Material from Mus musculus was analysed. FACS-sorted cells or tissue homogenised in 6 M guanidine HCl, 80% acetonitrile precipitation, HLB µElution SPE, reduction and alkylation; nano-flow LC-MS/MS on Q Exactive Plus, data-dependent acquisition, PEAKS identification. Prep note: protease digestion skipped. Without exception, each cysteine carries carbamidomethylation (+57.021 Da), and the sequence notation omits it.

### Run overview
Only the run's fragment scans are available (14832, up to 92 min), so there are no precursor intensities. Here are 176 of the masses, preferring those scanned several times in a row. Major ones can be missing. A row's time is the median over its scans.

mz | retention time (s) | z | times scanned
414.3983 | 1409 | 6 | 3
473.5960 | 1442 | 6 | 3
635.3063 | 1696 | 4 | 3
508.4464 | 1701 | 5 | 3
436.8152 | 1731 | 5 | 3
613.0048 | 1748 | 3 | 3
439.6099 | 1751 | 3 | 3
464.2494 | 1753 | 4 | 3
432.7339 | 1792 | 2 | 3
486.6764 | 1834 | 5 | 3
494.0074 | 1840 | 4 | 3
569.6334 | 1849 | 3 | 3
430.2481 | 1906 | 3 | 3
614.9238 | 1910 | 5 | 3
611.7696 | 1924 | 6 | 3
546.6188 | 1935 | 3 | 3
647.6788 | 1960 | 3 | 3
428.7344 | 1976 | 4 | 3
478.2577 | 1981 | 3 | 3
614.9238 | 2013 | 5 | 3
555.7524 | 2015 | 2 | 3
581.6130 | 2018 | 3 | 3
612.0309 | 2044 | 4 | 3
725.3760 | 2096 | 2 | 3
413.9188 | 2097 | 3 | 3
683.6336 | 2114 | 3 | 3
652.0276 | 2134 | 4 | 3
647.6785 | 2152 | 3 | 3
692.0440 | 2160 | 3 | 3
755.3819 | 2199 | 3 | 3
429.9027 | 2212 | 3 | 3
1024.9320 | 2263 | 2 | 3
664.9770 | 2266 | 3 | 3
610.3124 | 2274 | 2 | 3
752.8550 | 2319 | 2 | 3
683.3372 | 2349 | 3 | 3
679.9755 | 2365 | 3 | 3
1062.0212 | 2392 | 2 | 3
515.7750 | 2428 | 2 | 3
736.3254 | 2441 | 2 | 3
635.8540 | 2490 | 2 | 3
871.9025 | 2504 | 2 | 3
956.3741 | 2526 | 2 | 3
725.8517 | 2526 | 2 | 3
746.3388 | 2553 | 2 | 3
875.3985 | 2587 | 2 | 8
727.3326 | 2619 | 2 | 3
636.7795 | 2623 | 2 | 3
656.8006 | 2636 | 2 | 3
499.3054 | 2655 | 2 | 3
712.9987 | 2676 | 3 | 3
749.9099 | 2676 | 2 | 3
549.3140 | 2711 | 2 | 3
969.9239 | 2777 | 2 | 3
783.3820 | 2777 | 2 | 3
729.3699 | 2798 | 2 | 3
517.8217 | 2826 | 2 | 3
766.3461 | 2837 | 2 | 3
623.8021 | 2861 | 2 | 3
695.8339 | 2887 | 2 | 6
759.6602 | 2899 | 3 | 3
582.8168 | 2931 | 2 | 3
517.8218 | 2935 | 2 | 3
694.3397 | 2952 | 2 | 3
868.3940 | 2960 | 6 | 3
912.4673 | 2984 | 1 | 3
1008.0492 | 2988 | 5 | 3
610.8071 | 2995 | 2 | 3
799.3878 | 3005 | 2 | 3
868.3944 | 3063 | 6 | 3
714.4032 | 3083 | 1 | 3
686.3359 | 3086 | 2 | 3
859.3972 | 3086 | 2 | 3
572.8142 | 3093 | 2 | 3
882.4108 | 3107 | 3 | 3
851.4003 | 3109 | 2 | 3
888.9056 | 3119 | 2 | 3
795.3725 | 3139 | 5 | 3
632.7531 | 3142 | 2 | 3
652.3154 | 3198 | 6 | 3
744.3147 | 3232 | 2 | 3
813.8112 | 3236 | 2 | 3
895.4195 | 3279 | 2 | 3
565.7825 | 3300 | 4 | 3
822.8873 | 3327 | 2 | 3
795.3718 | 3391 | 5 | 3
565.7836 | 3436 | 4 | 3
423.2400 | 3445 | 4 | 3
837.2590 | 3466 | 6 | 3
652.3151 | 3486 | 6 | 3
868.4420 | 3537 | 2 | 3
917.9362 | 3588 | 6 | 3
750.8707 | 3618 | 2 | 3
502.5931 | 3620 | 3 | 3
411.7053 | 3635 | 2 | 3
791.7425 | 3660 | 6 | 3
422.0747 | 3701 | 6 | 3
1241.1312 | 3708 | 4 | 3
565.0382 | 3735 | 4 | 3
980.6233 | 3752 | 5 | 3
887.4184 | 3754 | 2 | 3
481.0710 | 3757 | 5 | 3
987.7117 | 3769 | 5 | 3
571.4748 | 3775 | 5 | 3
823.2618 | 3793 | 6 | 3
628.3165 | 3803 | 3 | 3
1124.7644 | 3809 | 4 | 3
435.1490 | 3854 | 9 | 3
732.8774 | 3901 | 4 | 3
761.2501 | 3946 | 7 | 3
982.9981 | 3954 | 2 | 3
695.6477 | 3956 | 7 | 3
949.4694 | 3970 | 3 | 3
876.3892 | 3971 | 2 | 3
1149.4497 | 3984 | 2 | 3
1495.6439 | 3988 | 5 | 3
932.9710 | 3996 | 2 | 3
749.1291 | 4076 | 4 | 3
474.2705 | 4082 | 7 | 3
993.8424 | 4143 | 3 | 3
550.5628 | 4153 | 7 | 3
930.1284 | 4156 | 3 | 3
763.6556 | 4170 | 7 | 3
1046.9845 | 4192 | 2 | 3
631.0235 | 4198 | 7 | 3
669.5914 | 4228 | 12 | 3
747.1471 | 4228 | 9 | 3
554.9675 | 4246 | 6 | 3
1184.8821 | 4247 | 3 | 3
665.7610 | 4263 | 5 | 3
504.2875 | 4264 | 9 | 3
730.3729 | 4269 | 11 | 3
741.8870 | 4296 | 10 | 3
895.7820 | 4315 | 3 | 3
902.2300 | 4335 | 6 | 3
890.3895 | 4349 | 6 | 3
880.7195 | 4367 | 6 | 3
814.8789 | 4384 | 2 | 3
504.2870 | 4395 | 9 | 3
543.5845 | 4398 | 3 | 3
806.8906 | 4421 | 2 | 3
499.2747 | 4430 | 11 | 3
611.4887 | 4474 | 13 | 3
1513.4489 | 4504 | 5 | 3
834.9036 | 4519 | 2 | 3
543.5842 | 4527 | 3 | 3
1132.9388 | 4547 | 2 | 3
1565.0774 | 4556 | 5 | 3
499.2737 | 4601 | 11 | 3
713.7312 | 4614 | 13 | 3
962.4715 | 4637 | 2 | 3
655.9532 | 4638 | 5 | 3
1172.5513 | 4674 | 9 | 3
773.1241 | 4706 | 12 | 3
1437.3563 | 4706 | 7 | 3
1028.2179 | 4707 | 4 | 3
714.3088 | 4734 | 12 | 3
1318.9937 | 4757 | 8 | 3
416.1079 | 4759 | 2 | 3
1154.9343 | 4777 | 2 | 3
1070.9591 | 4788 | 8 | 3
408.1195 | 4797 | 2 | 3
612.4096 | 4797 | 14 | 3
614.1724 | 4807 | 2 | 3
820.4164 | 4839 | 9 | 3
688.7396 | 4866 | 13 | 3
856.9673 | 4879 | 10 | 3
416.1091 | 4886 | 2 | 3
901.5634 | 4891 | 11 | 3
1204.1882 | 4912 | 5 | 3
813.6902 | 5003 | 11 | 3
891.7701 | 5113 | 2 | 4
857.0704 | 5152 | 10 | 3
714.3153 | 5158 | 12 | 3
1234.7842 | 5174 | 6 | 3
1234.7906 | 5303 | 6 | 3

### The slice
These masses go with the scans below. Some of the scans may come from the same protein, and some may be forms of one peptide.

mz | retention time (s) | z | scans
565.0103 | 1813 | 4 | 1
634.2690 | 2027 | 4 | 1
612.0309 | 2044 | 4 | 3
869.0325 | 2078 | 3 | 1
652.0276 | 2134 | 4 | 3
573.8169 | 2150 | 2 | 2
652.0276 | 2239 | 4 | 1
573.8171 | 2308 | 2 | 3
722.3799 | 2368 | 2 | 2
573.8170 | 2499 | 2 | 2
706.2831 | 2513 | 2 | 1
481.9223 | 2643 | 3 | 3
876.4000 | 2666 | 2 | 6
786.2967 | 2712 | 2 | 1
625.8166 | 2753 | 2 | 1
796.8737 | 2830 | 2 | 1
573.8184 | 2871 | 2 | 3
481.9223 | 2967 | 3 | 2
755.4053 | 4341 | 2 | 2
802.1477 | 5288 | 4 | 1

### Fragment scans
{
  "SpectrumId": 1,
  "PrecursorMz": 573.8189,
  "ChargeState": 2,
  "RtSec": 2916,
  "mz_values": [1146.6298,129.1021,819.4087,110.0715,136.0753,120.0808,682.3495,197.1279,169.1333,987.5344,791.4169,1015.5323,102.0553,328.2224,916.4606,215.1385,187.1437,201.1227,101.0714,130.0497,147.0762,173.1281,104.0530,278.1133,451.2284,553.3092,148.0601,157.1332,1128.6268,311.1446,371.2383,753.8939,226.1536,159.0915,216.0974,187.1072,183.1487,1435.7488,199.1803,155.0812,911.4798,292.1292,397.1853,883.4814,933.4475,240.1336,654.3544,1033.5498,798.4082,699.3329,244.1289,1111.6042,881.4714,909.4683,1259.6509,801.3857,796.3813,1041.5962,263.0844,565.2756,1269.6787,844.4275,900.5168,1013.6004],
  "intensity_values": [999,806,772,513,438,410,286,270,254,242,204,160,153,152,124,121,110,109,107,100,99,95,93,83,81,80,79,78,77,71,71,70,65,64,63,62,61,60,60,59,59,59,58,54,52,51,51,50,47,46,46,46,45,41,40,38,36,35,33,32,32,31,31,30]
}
Peptide call: TLIHHNEAVL [0.80]
Peak assignments: y6 682.3495, y7 819.4087, b2 215.1385, b3 328.2224, b8 916.4606, b9 1015.5323, b2-H2O 197.1279, a2 187.1437, a9 987.5344, p 1146.6298, imm E 102.0553, imm H 110.0715

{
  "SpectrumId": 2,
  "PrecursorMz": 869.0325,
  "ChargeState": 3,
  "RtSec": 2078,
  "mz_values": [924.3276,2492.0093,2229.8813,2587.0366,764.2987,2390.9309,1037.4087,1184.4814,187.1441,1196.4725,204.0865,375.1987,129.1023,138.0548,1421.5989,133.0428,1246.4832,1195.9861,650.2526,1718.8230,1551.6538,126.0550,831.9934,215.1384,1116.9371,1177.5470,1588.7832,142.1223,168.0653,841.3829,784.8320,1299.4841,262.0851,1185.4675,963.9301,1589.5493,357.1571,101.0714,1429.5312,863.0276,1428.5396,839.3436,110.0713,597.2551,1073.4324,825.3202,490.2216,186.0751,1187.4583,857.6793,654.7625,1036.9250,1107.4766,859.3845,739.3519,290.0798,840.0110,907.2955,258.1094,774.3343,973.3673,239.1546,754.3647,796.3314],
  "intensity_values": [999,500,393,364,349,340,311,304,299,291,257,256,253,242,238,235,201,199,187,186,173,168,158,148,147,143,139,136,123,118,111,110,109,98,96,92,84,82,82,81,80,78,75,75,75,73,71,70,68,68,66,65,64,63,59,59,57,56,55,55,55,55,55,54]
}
Peptide call: ITCSAKNNKCEDFICNCDREA [0.99]
Peak assignments: y3 375.1987, y4 490.2216, y5 650.2526, y6 764.2987, y7 924.3276, y8 1037.4087, y9 1184.4814, y10 1299.4841, y11 1428.5396, y16²⁺ 1036.9250, y19 2390.9309, y19²⁺ 1195.9861, y20 2492.0093, y20²⁺ 1246.4832, b2 215.1384, b10 1177.5470, b12 1421.5989, b13²⁺ 784.8320, b14²⁺ 841.3829, y7-NH3 907.2955, y19-NH3²⁺ 1187.4583, b3-H2O 357.1571, b13-NH3 1551.6538, b19-NH3²⁺ 1185.4675, a2 187.1441, p-H2O³⁺ 863.0276, internal TC 262.0851, internal CE 290.0798, imm C(cam) 133.0428, y11 M+1 1429.5312

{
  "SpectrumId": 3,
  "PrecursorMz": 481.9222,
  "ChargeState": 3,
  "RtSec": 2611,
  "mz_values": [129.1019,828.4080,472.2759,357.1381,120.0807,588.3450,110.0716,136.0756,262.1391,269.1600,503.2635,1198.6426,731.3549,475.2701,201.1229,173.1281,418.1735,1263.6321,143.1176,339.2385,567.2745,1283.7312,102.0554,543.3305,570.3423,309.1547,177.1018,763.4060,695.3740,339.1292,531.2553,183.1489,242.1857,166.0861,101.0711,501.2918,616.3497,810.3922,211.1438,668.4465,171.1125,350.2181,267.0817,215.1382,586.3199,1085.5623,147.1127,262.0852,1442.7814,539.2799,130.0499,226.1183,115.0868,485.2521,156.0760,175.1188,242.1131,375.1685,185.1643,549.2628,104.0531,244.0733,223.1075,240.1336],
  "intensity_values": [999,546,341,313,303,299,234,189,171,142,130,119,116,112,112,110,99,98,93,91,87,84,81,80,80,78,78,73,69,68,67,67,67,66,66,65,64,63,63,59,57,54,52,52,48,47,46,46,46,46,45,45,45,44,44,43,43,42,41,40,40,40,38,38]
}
Peptide call: IKCTIPGSDPLKD [0.99]
Peak assignments: y2 262.1391, y4 472.2759, y7 731.3549, y8 828.4080, b2 242.1857, b4 503.2635, b5 616.3497, y8-H2O 810.3922, b4-H2O 485.2521, a4 475.2701, internal PGS 242.1131, internal PLK 339.2385, internal PGSD 357.1381, internal CTI 375.1685, internal PGSDPL 567.2745

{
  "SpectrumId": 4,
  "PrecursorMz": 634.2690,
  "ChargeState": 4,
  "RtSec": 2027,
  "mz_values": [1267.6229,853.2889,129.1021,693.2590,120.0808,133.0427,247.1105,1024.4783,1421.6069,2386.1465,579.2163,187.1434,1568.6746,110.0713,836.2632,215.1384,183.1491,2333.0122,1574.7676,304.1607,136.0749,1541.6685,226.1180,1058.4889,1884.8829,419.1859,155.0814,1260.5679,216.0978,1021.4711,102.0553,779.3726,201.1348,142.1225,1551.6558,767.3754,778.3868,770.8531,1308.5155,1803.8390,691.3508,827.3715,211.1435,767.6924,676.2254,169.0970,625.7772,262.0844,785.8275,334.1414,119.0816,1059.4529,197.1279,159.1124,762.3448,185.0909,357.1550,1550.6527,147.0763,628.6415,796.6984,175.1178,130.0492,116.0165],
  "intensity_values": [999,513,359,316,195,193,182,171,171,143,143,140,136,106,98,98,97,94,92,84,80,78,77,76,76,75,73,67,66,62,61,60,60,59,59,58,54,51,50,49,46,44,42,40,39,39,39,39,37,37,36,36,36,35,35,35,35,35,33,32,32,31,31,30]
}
Relative to scan 2, this peptide measures about 71.03 Da lighter. The peaks in common include that scan's b2 and b12. Moved by the same mass: that scan's y4 to 419.1859 (y3 here), y5 to 579.2163 (y4 here), y6 to 693.2590 (y5 here), y7 to 853.2889 (y6 here).
Peptide call: ITCSAKNNKCEDFICNCDRE [0.90]
Peak assignments: y2 304.1607, y3 419.1859, y4 579.2163, y5 693.2590, y6 853.2889, b2 215.1384, b12 1421.6069, b13 1568.6746, y1-H2O 130.0492, y6-NH3 836.2632, b2-H2O 197.1279, b3-H2O 357.1550, b13-H2O 1550.6527, b13-NH3 1551.6558, a2 187.1434, imm E 102.0553, imm F 120.0808, imm C(cam) 133.0427

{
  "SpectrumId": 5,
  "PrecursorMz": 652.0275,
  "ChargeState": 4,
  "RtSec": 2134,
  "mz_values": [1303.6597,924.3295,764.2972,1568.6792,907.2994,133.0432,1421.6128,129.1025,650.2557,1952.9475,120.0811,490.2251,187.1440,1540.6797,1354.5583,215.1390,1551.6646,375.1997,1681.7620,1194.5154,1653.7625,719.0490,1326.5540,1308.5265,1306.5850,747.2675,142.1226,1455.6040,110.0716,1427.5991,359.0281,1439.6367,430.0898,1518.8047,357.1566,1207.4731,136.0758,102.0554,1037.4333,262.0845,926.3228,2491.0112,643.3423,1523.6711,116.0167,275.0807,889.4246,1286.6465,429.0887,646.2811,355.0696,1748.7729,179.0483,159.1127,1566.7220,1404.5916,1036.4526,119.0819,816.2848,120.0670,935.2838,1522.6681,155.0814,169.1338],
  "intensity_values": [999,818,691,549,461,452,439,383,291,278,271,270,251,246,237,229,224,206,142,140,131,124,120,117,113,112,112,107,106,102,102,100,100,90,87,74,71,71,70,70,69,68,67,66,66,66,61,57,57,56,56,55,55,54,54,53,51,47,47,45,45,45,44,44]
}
Same neutral mass as scan 2, at another charge. The peaks in common include that scan's b2, b12, y3, y4, y5, y6 and y7.
Peptide call: ITCSAKNNKCEDFICNCDREA [0.99]
Peak assignments: y3 375.1997, y4 490.2251, y5 650.2557, y6 764.2972, y7 924.3295, b2 215.1390, b8 889.4246, b11 1306.5850, b12 1421.6128, b13 1568.6792, b14 1681.7620, y6-NH3 747.2675, y7-NH3 907.2994, b3-H2O 357.1566, b12-NH3 1404.5916, b13-NH3 1551.6646, a2 187.1440, a13 1540.6797, a14 1653.7625, internal TC 262.0845, internal CN 275.0807, imm E 102.0554, imm F 120.0811, imm C(cam) 133.0432

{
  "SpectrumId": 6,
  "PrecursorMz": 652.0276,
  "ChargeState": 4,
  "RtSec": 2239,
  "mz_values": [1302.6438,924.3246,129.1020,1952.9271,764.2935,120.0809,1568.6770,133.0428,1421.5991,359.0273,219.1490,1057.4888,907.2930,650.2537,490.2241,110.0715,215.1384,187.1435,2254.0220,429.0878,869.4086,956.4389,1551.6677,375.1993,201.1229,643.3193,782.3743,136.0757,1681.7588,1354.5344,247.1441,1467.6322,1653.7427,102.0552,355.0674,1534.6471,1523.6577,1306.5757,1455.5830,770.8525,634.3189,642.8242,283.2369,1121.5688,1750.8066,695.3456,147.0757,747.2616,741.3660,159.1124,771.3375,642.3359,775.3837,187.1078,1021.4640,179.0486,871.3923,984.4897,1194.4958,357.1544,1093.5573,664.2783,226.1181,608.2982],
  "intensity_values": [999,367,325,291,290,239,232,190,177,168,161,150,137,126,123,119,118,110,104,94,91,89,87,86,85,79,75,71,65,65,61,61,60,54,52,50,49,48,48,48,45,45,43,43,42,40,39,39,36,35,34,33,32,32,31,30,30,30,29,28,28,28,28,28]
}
The same precursor as scan 5, but 2 min later. The peaks in common include that scan's b12, b13, b14, y3, y4, y5, y6 and y7.
Peptide call: ITCSAKNNKCEDFICNCDREA [0.99]
Peak assignments: y3 375.1993, y4 490.2241, y5 650.2537, y6 764.2935, y7 924.3246, b2 215.1384, b11 1306.5757, b12 1421.5991, b13 1568.6770, b14 1681.7588, y6-NH3 747.2616, y7-NH3 907.2930, b3-H2O 357.1544, b6-H2O 643.3193, a2 187.1435, imm E 102.0552, imm F 120.0809, imm C(cam) 133.0428

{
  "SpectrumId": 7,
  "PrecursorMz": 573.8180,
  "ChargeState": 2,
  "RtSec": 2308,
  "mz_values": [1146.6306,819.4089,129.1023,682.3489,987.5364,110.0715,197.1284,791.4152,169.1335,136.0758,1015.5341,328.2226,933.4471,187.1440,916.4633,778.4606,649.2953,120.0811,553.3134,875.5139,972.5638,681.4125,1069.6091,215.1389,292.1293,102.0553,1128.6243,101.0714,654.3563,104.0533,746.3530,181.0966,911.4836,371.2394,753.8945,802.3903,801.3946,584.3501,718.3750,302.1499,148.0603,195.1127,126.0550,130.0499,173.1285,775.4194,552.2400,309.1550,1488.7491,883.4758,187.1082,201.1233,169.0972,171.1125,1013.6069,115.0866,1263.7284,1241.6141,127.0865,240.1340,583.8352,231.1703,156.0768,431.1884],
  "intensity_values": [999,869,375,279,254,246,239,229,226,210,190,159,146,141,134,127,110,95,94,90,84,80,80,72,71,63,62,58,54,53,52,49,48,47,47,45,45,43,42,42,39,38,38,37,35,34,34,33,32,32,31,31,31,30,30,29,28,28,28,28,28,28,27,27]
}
Peptide call: RVAPEEHPVL [0.85]
Peak assignments: y2 231.1703, y3 328.2226, b5 553.3134, b6 682.3489, b7 819.4089, b8 916.4633, b9 1015.5341, b7-H2O 801.3946, b7-NH3 802.3903, a6 654.3563, a7 791.4152, a9 987.5364, p 1146.6306, imm E 102.0553, imm H 110.0715

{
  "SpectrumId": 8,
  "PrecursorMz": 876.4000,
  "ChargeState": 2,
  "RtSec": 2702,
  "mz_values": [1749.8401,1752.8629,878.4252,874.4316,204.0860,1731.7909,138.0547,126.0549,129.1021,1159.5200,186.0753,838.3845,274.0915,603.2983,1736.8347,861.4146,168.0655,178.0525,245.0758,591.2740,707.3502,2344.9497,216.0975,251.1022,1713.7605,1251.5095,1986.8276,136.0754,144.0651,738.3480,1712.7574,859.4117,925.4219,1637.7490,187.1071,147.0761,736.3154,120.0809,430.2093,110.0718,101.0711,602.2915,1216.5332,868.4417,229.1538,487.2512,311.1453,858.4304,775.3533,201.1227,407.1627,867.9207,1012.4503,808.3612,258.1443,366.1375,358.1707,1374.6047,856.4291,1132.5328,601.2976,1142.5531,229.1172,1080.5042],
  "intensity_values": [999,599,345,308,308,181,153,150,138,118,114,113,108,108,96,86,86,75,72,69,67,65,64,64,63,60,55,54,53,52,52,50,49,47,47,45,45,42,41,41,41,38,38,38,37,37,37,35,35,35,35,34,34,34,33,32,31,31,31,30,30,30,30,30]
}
Peptide call: GPSPPFPM[+15.9949]SGTSGYSGPL [0.50]
Peak assignments: y2 229.1538, y9 838.3845, y10 925.4219, b12 1159.5200, b13 1216.5332, imm F 120.0809, imm Y 136.0754

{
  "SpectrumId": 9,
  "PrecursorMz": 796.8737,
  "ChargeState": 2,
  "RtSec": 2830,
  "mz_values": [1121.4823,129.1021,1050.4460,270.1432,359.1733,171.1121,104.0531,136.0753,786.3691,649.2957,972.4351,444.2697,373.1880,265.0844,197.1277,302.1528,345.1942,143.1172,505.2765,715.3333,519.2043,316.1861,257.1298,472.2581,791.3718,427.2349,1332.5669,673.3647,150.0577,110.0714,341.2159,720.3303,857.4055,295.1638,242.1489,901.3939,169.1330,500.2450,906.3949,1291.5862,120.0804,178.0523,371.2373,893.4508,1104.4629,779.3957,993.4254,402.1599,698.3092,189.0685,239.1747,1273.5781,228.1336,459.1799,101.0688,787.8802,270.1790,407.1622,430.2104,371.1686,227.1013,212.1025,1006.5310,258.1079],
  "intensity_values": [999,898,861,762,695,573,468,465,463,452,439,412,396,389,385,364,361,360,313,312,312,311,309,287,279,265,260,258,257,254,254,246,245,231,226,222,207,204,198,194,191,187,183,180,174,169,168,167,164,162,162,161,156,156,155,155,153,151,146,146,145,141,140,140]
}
Peptide call: VAMGIAGSDAAKNAADM [0.99]
Peak assignments: y1 150.0577, y2 265.0844, y4 407.1622, y6 649.2957, y7 720.3303, y8 791.3718, y9 906.3949, y10 993.4254, y11 1050.4460, y12 1121.4823, y14 1291.5862, b2 171.1121, b3 302.1528, b4 359.1733, b5 472.2581, y12-NH3 1104.4629, y14-H2O 1273.5781, a2 143.1172, internal GIA 242.1489, internal DAA 258.1079, internal AMGI 373.1880, imm M 104.0531

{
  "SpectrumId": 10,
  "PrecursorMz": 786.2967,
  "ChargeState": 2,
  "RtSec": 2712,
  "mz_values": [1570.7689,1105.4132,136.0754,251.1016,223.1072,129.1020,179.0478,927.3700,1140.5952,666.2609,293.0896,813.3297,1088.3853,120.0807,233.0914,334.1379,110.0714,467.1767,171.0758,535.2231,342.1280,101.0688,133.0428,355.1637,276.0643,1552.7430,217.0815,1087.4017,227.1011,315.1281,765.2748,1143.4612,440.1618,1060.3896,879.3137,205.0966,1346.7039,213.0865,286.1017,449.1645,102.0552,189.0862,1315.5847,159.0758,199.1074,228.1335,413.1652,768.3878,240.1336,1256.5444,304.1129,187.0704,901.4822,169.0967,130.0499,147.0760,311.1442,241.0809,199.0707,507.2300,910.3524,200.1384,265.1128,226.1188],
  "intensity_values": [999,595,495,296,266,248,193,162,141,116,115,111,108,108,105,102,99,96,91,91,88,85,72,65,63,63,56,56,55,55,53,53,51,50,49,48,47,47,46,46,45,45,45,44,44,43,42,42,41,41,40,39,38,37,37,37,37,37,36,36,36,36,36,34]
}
Peptide call: YSTDPENGHMFNC [0.99]
Peak assignments: y1 179.0478, y2 293.0896, y3 440.1618, y6 765.2748, y7 879.3137, y9 1105.4132, b2 251.1016, b4 467.1767, y2-NH3 276.0643, y9-H2O 1087.4017, y9-NH3 1088.3853, b2-H2O 233.0914, b3-H2O 334.1379, b4-H2O 449.1645, a2 223.1072, internal ST-H2O 171.0758, internal ST 189.0862, internal TD-H2O 199.0707, internal PE-CO 199.1074, internal DP 213.0865, internal TD 217.0815, internal PE 227.1011, internal STD-H2O 286.1017, internal STD 304.1129, internal DPE 342.1280, internal PENGH 535.2231, internal PENGHM 666.2609, imm E 102.0552, imm H 110.0714, imm F 120.0807, imm C(cam) 133.0428, imm Y 136.0754

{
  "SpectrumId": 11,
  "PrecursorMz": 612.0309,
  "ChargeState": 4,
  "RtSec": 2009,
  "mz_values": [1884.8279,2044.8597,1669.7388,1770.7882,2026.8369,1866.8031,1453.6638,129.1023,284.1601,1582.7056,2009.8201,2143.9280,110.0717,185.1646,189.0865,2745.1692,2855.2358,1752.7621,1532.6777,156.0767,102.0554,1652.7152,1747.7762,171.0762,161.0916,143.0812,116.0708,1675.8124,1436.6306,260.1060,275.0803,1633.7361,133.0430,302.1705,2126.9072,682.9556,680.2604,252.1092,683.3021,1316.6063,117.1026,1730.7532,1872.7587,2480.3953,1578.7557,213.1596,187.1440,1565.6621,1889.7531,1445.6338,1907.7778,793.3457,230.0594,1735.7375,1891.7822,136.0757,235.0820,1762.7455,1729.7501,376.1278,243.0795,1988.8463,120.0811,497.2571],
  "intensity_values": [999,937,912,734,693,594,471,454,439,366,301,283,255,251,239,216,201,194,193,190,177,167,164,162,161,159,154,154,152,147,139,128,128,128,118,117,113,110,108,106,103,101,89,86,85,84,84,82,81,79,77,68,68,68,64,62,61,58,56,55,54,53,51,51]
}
Peptide call: STIVCNTSEGGRWGQEQRENH [0.99]
Peak assignments: y1 156.0767, y12 1453.6638, y13 1582.7056, y14 1669.7388, y15 1770.7882, y16 1884.8279, y17 2044.8597, y18 2143.9280, b2 189.0865, b3 302.1705, b15 1633.7361, y2-H2O 252.1092, y12-NH3 1436.6306, y14-NH3 1652.7152, y15-H2O 1752.7621, y16-H2O 1866.8031, y17-H2O 2026.8369, y18-NH3 2126.9072, b2-H2O 171.0762, b3-H2O 284.1601, a2 161.0916, internal IV-CO 185.1646, internal IV 213.1596, internal VC 260.1060, internal CN 275.0803, internal CNT 376.1278, imm E 102.0554, imm H 110.0717, imm C(cam) 133.0430

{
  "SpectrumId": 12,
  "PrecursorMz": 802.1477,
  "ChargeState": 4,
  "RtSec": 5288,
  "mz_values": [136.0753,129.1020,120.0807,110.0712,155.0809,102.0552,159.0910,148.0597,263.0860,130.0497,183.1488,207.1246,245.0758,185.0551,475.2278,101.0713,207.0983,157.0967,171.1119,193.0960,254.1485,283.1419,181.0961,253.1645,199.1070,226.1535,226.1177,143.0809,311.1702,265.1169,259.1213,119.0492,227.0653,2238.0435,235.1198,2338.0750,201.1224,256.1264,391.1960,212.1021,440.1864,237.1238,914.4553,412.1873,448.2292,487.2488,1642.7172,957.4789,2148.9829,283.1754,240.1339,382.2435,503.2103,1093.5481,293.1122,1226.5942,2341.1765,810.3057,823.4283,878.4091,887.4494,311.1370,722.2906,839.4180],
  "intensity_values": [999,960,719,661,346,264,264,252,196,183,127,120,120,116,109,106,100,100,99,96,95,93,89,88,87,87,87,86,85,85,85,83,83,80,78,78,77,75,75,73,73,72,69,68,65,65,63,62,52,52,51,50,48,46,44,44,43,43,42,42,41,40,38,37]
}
Peptide call: unidentified

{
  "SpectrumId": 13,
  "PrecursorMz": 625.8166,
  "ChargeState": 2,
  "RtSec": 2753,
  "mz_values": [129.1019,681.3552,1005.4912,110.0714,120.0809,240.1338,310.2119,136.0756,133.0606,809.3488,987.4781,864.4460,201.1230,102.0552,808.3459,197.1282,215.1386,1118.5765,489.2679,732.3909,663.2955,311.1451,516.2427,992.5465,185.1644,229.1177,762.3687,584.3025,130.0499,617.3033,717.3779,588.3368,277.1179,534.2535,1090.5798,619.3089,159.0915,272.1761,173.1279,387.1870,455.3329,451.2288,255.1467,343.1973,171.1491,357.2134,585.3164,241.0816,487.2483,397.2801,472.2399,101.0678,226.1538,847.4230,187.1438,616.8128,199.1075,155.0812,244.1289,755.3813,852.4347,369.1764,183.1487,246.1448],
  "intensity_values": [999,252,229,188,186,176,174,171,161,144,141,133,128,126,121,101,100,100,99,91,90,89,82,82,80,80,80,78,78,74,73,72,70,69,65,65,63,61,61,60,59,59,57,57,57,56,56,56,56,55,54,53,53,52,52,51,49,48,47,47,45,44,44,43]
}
Peptide call: [+42.0106]-SEKFEVKDLN [0.99]
Peak assignments: y1 133.0606, y2 246.1448, y4 489.2679, y5 588.3368, y6 717.3779, y7 864.4460, y8 992.5465, b1 130.0499, b3 387.1870, b4 534.2535, b5 663.2955, b6 762.3687, b8 1005.4912, b9 1118.5765, y2-NH3 229.1177, y4-NH3 472.2399, y7-NH3 847.4230, b2-H2O 241.0816, b3-H2O 369.1764, b4-H2O 516.2427, b8-H2O 987.4781, a1 102.0552, a9 1090.5798, p-H2O²⁺ 616.8128, p-NH3²⁺ 617.3033, internal VKD 343.1973, internal EVK 357.2134, imm F 120.0809

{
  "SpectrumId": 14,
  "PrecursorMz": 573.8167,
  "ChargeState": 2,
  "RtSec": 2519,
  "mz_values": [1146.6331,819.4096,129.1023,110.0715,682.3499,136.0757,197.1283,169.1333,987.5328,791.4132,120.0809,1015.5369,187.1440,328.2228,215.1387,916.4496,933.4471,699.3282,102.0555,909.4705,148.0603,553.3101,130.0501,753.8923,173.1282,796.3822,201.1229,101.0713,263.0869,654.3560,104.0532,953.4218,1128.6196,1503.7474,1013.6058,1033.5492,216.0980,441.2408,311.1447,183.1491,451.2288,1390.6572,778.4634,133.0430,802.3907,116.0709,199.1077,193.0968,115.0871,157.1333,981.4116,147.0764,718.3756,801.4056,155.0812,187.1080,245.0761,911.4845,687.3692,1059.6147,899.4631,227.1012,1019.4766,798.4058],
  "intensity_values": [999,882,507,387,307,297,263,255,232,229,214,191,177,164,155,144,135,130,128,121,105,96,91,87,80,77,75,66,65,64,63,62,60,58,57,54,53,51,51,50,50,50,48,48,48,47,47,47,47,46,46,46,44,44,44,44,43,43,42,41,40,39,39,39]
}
Peptide call: TLIHHNEAVL [0.90]
Peak assignments: y6 682.3499, y7 819.4096, b2 215.1387, b3 328.2228, b9 1015.5369, y7-H2O 801.4056, y7-NH3 802.3907, b2-H2O 197.1283, a2 187.1440, a9 987.5328, imm E 102.0555, imm H 110.0715

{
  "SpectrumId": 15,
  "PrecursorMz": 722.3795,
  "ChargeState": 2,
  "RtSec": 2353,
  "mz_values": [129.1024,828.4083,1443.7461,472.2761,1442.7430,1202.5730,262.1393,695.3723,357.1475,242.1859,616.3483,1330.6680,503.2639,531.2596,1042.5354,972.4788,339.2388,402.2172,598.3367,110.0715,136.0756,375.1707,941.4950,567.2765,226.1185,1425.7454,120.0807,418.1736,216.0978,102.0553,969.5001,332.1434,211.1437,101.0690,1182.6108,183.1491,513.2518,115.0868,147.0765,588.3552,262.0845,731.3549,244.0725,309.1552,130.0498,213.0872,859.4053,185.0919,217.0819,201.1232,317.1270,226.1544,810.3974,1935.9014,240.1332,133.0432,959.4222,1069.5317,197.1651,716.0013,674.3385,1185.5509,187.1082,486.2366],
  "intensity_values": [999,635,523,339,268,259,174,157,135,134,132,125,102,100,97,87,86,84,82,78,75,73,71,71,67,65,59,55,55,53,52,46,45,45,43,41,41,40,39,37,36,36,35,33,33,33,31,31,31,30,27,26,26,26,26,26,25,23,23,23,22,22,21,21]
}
Same neutral mass as scan 3, in a different charge state, but 4 min earlier. Recurring here: that scan's b2, b4, b5, y2, y4, y7 and y8.
Peptide call: IKCTIPGSDPLKD [0.99]
Peak assignments: y2 262.1393, y4 472.2761, y6 674.3385, y7 731.3549, y8 828.4083, y9 941.4950, y10 1042.5354, y11 1202.5730, y12 1330.6680, b2 242.1859, b3 402.2172, b4 503.2639, b5 616.3483, b9 972.4788, b10 1069.5317, b11 1182.6108, y8-H2O 810.3974, y11-NH3 1185.5509, b4-NH3 486.2366, b5-H2O 598.3367, a5 588.3552, p 1443.7461, internal IP-CO 183.1491, internal DP-CO 185.0919, internal IP 211.1437, internal DP 213.0872, internal CT-H2O 244.0725, internal CT 262.0845, internal PLK 339.2388, internal CTI 375.1707, internal PGSDPL 567.2765, imm C(cam) 133.0432

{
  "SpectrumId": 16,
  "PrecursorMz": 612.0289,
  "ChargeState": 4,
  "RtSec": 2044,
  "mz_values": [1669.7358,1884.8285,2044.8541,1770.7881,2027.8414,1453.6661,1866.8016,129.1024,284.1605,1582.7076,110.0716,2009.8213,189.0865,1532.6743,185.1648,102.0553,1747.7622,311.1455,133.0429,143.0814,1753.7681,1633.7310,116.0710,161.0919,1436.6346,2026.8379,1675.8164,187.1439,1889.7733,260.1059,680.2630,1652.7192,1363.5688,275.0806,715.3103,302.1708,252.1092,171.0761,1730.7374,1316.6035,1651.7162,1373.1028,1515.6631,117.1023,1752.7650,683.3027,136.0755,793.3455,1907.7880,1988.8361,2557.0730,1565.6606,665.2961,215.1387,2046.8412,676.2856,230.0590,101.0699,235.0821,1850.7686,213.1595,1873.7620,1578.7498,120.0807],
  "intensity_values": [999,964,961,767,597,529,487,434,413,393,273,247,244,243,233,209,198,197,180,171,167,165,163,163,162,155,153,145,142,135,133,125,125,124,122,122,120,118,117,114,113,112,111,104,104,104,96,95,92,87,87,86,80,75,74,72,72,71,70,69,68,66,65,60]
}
The same precursor as scan 11. The peaks in common include scan 11's b3, b15, y12, y13, y14, y15, y16 and y17.
Peptide call: STIVCNTSEGGRWGQEQRENH [0.90]
Peak assignments: y12 1453.6661, y13 1582.7076, y14 1669.7358, y15 1770.7881, y16 1884.8285, y17 2044.8541, y18³⁺ 715.3103, b2 189.0865, b3 302.1708, b15 1633.7310, y2-H2O 252.1092, y12-NH3 1436.6346, y14-H2O 1651.7162, y14-NH3 1652.7192, y15-H2O 1752.7650, y15-NH3 1753.7681, y16-H2O 1866.8016, y17-H2O 2026.8379, y17-NH3 2027.8414, b2-H2O 171.0761, b3-H2O 284.1605, a2 161.0919, internal IV-CO 185.1648, internal TI-CO 187.1439, internal IV 213.1595, internal TI 215.1387, internal VC 260.1059, internal CN 275.0806, imm Q 101.0699, imm E 102.0553, imm H 110.0716, imm C(cam) 133.0429

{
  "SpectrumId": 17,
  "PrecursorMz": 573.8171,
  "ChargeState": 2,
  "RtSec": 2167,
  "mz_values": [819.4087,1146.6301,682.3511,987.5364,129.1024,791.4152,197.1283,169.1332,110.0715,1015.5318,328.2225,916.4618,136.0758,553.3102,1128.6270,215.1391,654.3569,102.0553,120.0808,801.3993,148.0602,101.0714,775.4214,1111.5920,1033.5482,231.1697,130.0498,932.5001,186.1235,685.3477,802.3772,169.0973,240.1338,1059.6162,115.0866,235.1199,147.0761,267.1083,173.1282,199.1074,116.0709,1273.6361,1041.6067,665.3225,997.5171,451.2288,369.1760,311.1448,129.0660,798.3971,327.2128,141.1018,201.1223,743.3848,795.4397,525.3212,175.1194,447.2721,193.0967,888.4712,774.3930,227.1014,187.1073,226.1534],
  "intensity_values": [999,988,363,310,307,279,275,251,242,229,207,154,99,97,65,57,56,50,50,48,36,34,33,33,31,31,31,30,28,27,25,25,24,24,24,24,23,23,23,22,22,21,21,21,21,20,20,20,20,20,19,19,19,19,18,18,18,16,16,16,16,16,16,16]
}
Same precursor as scan 14, but 6 min earlier. Recurring here: that scan's b2, b3, b9, y6 and y7.
Peptide call: TLIHHNEAVL [0.90] or RVAPEEHPVL [0.05]
More than one peptide fits the precursor and some of the fragments.
Peak assignments (first sequence): y2 231.1697, y6 682.3511, y7 819.4087, y8 932.5001, b2 215.1391, b3 328.2225, b8 916.4618, b9 1015.5318, y6-NH3 665.3225, y7-H2O 801.3993, y7-NH3 802.3772, b2-H2O 197.1283, b4-H2O 447.2721, b9-H2O 997.5171, a8 888.4712, a9 987.5364, p 1146.6301, imm E 102.0553, imm H 110.0715

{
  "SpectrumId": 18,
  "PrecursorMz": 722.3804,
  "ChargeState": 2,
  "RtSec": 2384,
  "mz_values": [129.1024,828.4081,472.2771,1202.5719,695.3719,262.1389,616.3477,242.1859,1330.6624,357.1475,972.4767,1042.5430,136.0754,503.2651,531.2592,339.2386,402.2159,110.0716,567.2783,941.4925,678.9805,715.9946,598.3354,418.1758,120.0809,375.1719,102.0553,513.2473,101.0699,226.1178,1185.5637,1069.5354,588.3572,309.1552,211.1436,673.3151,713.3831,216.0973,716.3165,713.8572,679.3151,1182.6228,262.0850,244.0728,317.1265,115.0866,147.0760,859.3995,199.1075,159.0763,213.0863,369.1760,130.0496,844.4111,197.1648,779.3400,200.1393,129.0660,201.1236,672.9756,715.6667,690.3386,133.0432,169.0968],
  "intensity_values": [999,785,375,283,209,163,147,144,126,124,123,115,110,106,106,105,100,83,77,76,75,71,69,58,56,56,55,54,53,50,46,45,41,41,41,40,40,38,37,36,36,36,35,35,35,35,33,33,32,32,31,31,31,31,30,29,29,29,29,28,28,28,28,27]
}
Same neutral mass as scan 3, in a different charge state, but 4 min earlier. The peaks in common include scan 3's b2, b4, b5, y2, y4 and y8.
Peptide call: IKCTIPGSDPLKD [0.99]
Peak assignments: y2 262.1389, y4 472.2771, y8 828.4081, y9 941.4925, y10 1042.5430, y11 1202.5719, y12 1330.6624, b2 242.1859, b3 402.2159, b4 503.2651, b5 616.3477, b9 972.4767, b10 1069.5354, b11 1182.6228, b5-H2O 598.3354, a5 588.3572, p-NH3²⁺ 713.8572, internal IP 211.1436, internal DP 213.0863, internal CT-H2O 244.0728, internal CT 262.0850, internal PLK 339.2386, internal CTI 375.1719, internal PGSDPL 567.2783, imm C(cam) 133.0432

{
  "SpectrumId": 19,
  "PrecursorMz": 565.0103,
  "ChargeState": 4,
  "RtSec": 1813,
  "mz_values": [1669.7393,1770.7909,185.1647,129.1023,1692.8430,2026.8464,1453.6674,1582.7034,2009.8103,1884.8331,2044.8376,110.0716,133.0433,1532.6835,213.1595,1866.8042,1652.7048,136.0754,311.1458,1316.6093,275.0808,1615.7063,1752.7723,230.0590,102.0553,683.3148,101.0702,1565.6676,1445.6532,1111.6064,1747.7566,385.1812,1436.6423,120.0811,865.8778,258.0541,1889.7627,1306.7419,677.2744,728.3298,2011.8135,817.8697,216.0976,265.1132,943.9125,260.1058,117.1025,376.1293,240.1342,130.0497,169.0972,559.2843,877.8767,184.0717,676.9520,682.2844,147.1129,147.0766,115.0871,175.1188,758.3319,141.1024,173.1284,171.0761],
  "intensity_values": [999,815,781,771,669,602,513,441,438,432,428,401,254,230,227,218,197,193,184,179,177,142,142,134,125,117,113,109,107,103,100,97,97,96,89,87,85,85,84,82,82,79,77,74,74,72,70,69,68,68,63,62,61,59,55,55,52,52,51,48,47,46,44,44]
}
Against scan 16, this peptide measures about 188.07 Da lighter. Recurring here: that scan's y12, y13, y14, y15, y16 and y17. Shifted by that mass: that scan's b15 to 1445.6532 (b13 here).
Peptide call: IVCNTSEGGRWGQEQRENH [0.90]
Peak assignments: y5 683.3148, y12 1453.6674, y13 1582.7034, y14 1669.7393, y15 1770.7909, y16 1884.8331, y17 2044.8376, y17³⁺ 682.2844, b2 213.1595, b13 1445.6532, y12-NH3 1436.6423, y13-NH3 1565.6676, y14-NH3 1652.7048, y15-H2O 1752.7723, y16-H2O 1866.8042, y17-H2O 2026.8464, a2 185.1647, internal NT 216.0976, internal VC 260.1058, internal CN 275.0808, internal CNT 376.1293, imm Q 101.0702, imm E 102.0553, imm H 110.0716, imm C(cam) 133.0433

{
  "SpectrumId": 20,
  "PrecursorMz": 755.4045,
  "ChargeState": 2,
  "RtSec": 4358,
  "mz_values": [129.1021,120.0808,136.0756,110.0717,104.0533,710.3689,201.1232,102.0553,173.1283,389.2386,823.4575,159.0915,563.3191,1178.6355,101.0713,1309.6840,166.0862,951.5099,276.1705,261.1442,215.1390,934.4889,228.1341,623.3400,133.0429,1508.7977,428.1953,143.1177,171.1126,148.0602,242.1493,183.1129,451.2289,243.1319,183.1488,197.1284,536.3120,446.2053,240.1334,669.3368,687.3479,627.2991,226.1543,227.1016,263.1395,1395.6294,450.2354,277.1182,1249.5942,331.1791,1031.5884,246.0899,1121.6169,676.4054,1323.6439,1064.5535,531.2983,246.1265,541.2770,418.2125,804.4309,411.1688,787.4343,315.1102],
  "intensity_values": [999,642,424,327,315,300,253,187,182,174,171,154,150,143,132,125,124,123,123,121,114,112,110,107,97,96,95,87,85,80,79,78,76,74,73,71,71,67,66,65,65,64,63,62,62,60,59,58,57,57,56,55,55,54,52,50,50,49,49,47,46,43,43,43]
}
Peptide call: LSMGGLQISSFKLE [0.99]
Peak assignments: y1 148.0602, y2 261.1442, y3 389.2386, y4 536.3120, y5 623.3400, y6 710.3689, y7 823.4575, y8 951.5099, y10 1121.6169, y11 1178.6355, y12 1309.6840, b2 201.1232, b5 446.2053, b7 687.3479, y2-H2O 243.1319, y8-NH3 934.4889, b2-H2O 183.1129, b5-H2O 428.1953, b6-H2O 541.2770, b7-H2O 669.3368, a2 173.1283, a5 418.2125, internal GL-CO 143.1177, internal GL 171.1126, internal GGL 228.1341, internal LQ 242.1493, internal MGG 246.0899, internal FK 276.1705, internal SSFK 450.2354, imm Q 101.0713, imm E 102.0553, imm M 104.0533, imm F 120.0808

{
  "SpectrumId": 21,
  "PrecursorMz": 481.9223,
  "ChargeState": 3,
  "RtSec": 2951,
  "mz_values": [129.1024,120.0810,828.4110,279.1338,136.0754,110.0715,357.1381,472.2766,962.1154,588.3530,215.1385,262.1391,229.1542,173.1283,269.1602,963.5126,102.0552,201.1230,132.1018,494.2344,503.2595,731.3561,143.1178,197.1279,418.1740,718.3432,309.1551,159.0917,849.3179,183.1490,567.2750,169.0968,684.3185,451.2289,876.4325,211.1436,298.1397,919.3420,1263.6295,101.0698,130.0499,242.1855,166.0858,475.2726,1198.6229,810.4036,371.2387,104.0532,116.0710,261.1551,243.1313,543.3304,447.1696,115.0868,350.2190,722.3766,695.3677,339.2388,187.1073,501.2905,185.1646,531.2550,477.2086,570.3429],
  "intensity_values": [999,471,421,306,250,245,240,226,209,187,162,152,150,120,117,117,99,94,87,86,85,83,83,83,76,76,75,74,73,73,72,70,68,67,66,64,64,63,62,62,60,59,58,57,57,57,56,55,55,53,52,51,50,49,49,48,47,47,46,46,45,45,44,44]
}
Same precursor as scan 3, but 6 min later. Shared peaks include scan 3's b2, b4, y2, y4, y7 and y8.
Peptide call: IKCTIPGSDPLKD [0.99]
Peak assignments: y2 262.1391, y4 472.2766, y7 731.3561, y8 828.4110, b2 242.1855, b4 503.2595, y8-H2O 810.4036, b4-H2O²⁺ 243.1313, a4 475.2726, p²⁺ 722.3766

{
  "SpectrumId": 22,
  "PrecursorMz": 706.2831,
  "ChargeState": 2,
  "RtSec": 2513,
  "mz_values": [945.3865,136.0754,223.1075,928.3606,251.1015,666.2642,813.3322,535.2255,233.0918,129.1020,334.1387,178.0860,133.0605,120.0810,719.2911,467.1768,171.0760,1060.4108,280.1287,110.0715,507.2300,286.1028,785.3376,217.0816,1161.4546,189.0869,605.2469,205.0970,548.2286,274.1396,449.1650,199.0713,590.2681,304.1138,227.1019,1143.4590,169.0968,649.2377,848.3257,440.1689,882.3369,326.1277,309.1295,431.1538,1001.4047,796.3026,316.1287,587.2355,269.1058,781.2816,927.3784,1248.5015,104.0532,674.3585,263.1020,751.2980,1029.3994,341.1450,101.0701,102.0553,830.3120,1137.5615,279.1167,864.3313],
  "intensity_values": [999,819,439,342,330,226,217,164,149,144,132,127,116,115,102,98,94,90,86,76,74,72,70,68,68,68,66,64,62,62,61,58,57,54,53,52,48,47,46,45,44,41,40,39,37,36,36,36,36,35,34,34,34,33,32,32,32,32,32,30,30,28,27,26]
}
Relative to scan 10, this peptide measures about 160.03 Da lighter. The peaks in common include that scan's b2 and b4. Shifted by that mass: that scan's y2 to 133.0605 (y1 here), y3 to 280.1287 (y2 here), y6 to 605.2469 (y5 here), y7 to 719.2911 (y6 here), y9 to 945.3865 (y8 here).
Peptide call: YSTDPENGHMFN [0.99]
Peak assignments: y1 133.0605, y2 280.1287, y4 548.2286, y5 605.2469, y6 719.2911, y7 848.3257, y8 945.3865, y9 1060.4108, y10 1161.4546, y11 1248.5015, b2 251.1015, b4 467.1768, b8 864.3313, b9 1001.4047, y2-NH3 263.1020, y7-H2O 830.3120, y8-H2O 927.3784, y8-NH3 928.3606, y10-H2O 1143.4590, b2-H2O 233.0918, b3-H2O 334.1387, b4-H2O 449.1650, a2 223.1075, internal ST-H2O 171.0760, internal ST 189.0869, internal TD-H2O 199.0713, internal TD 217.0816, internal PE 227.1019, internal HM 269.1058, internal MF 279.1167, internal STD-H2O 286.1028, internal STD 304.1138, internal NGH 309.1295, internal GHM 326.1277, internal PEN 341.1450, internal NGHM 440.1689, internal PENGH 535.2255, internal PENGHM 666.2642, imm E 102.0553, imm M 104.0532, imm H 110.0715, imm F 120.0810, imm Y 136.0754

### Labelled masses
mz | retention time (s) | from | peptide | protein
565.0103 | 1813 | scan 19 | IVCNTSEGGRWGQEQRENH | Lgals2
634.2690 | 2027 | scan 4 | ITCSAKNNKCEDFICNCDRE | Pla2g1b
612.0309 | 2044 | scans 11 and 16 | STIVCNTSEGGRWGQEQRENH | Lgals2
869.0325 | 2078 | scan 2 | ITCSAKNNKCEDFICNCDREA | Pla2g1b
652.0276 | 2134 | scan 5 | ITCSAKNNKCEDFICNCDREA | Pla2g1b
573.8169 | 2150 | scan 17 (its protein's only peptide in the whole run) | TLIHHNEAVL | Fbxw11 (rests on one peptide)
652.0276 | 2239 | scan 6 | ITCSAKNNKCEDFICNCDREA | Pla2g1b
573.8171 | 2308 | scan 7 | RVAPEEHPVL | Actg1 (or a close relative)
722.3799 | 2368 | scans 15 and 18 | IKCTIPGSDPLKD | Pla2g1b
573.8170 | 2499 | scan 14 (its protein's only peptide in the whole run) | TLIHHNEAVL | Fbxw11 (rests on one peptide)
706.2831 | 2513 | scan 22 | YSTDPENGHMFN | Mgst3
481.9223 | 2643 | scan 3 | IKCTIPGSDPLKD | Pla2g1b
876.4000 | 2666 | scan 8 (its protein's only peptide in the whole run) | GPSPPFPM[+15.9949]SGTSGYSGPL (only a guess) | Lhx5, if the peptide is right (rests on one peptide)
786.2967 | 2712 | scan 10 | YSTDPENGHMFNC | Mgst3
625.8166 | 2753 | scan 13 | [+42.0106]-SEKFEVKDLN | Lgals2
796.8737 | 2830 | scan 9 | VAMGIAGSDAAKNAADM | Atp4a
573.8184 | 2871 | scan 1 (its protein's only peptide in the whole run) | TLIHHNEAVL (uncertain) | Fbxw11, if the peptide is right (rests on one peptide)
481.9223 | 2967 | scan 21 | IKCTIPGSDPLKD | Pla2g1b
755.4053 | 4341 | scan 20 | LSMGGLQISSFKLE | Lgals2
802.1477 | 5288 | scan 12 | unknown | -

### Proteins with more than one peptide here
- Scans 2, 3, 4, 5, 6, 15, 18 and 21: 3 peptides of Phospholipase A2 (Pla2g1b, Q9Z0Y2). These scans cover residues 31-43 and 104-124 of its 146 residues.
- Scans 10 and 22: 2 peptides of Glutathione S-transferase 3, mitochondrial (Mgst3, Q9CPU4). These scans cover residues 44-56 of its 153 residues.
- Scans 11, 13, 16, 19 and 20: 4 peptides of Galectin-2 (Lgals2, Q9CQW5). These scans cover residues 2-11, 53-73 and 117-130 of its 130 residues.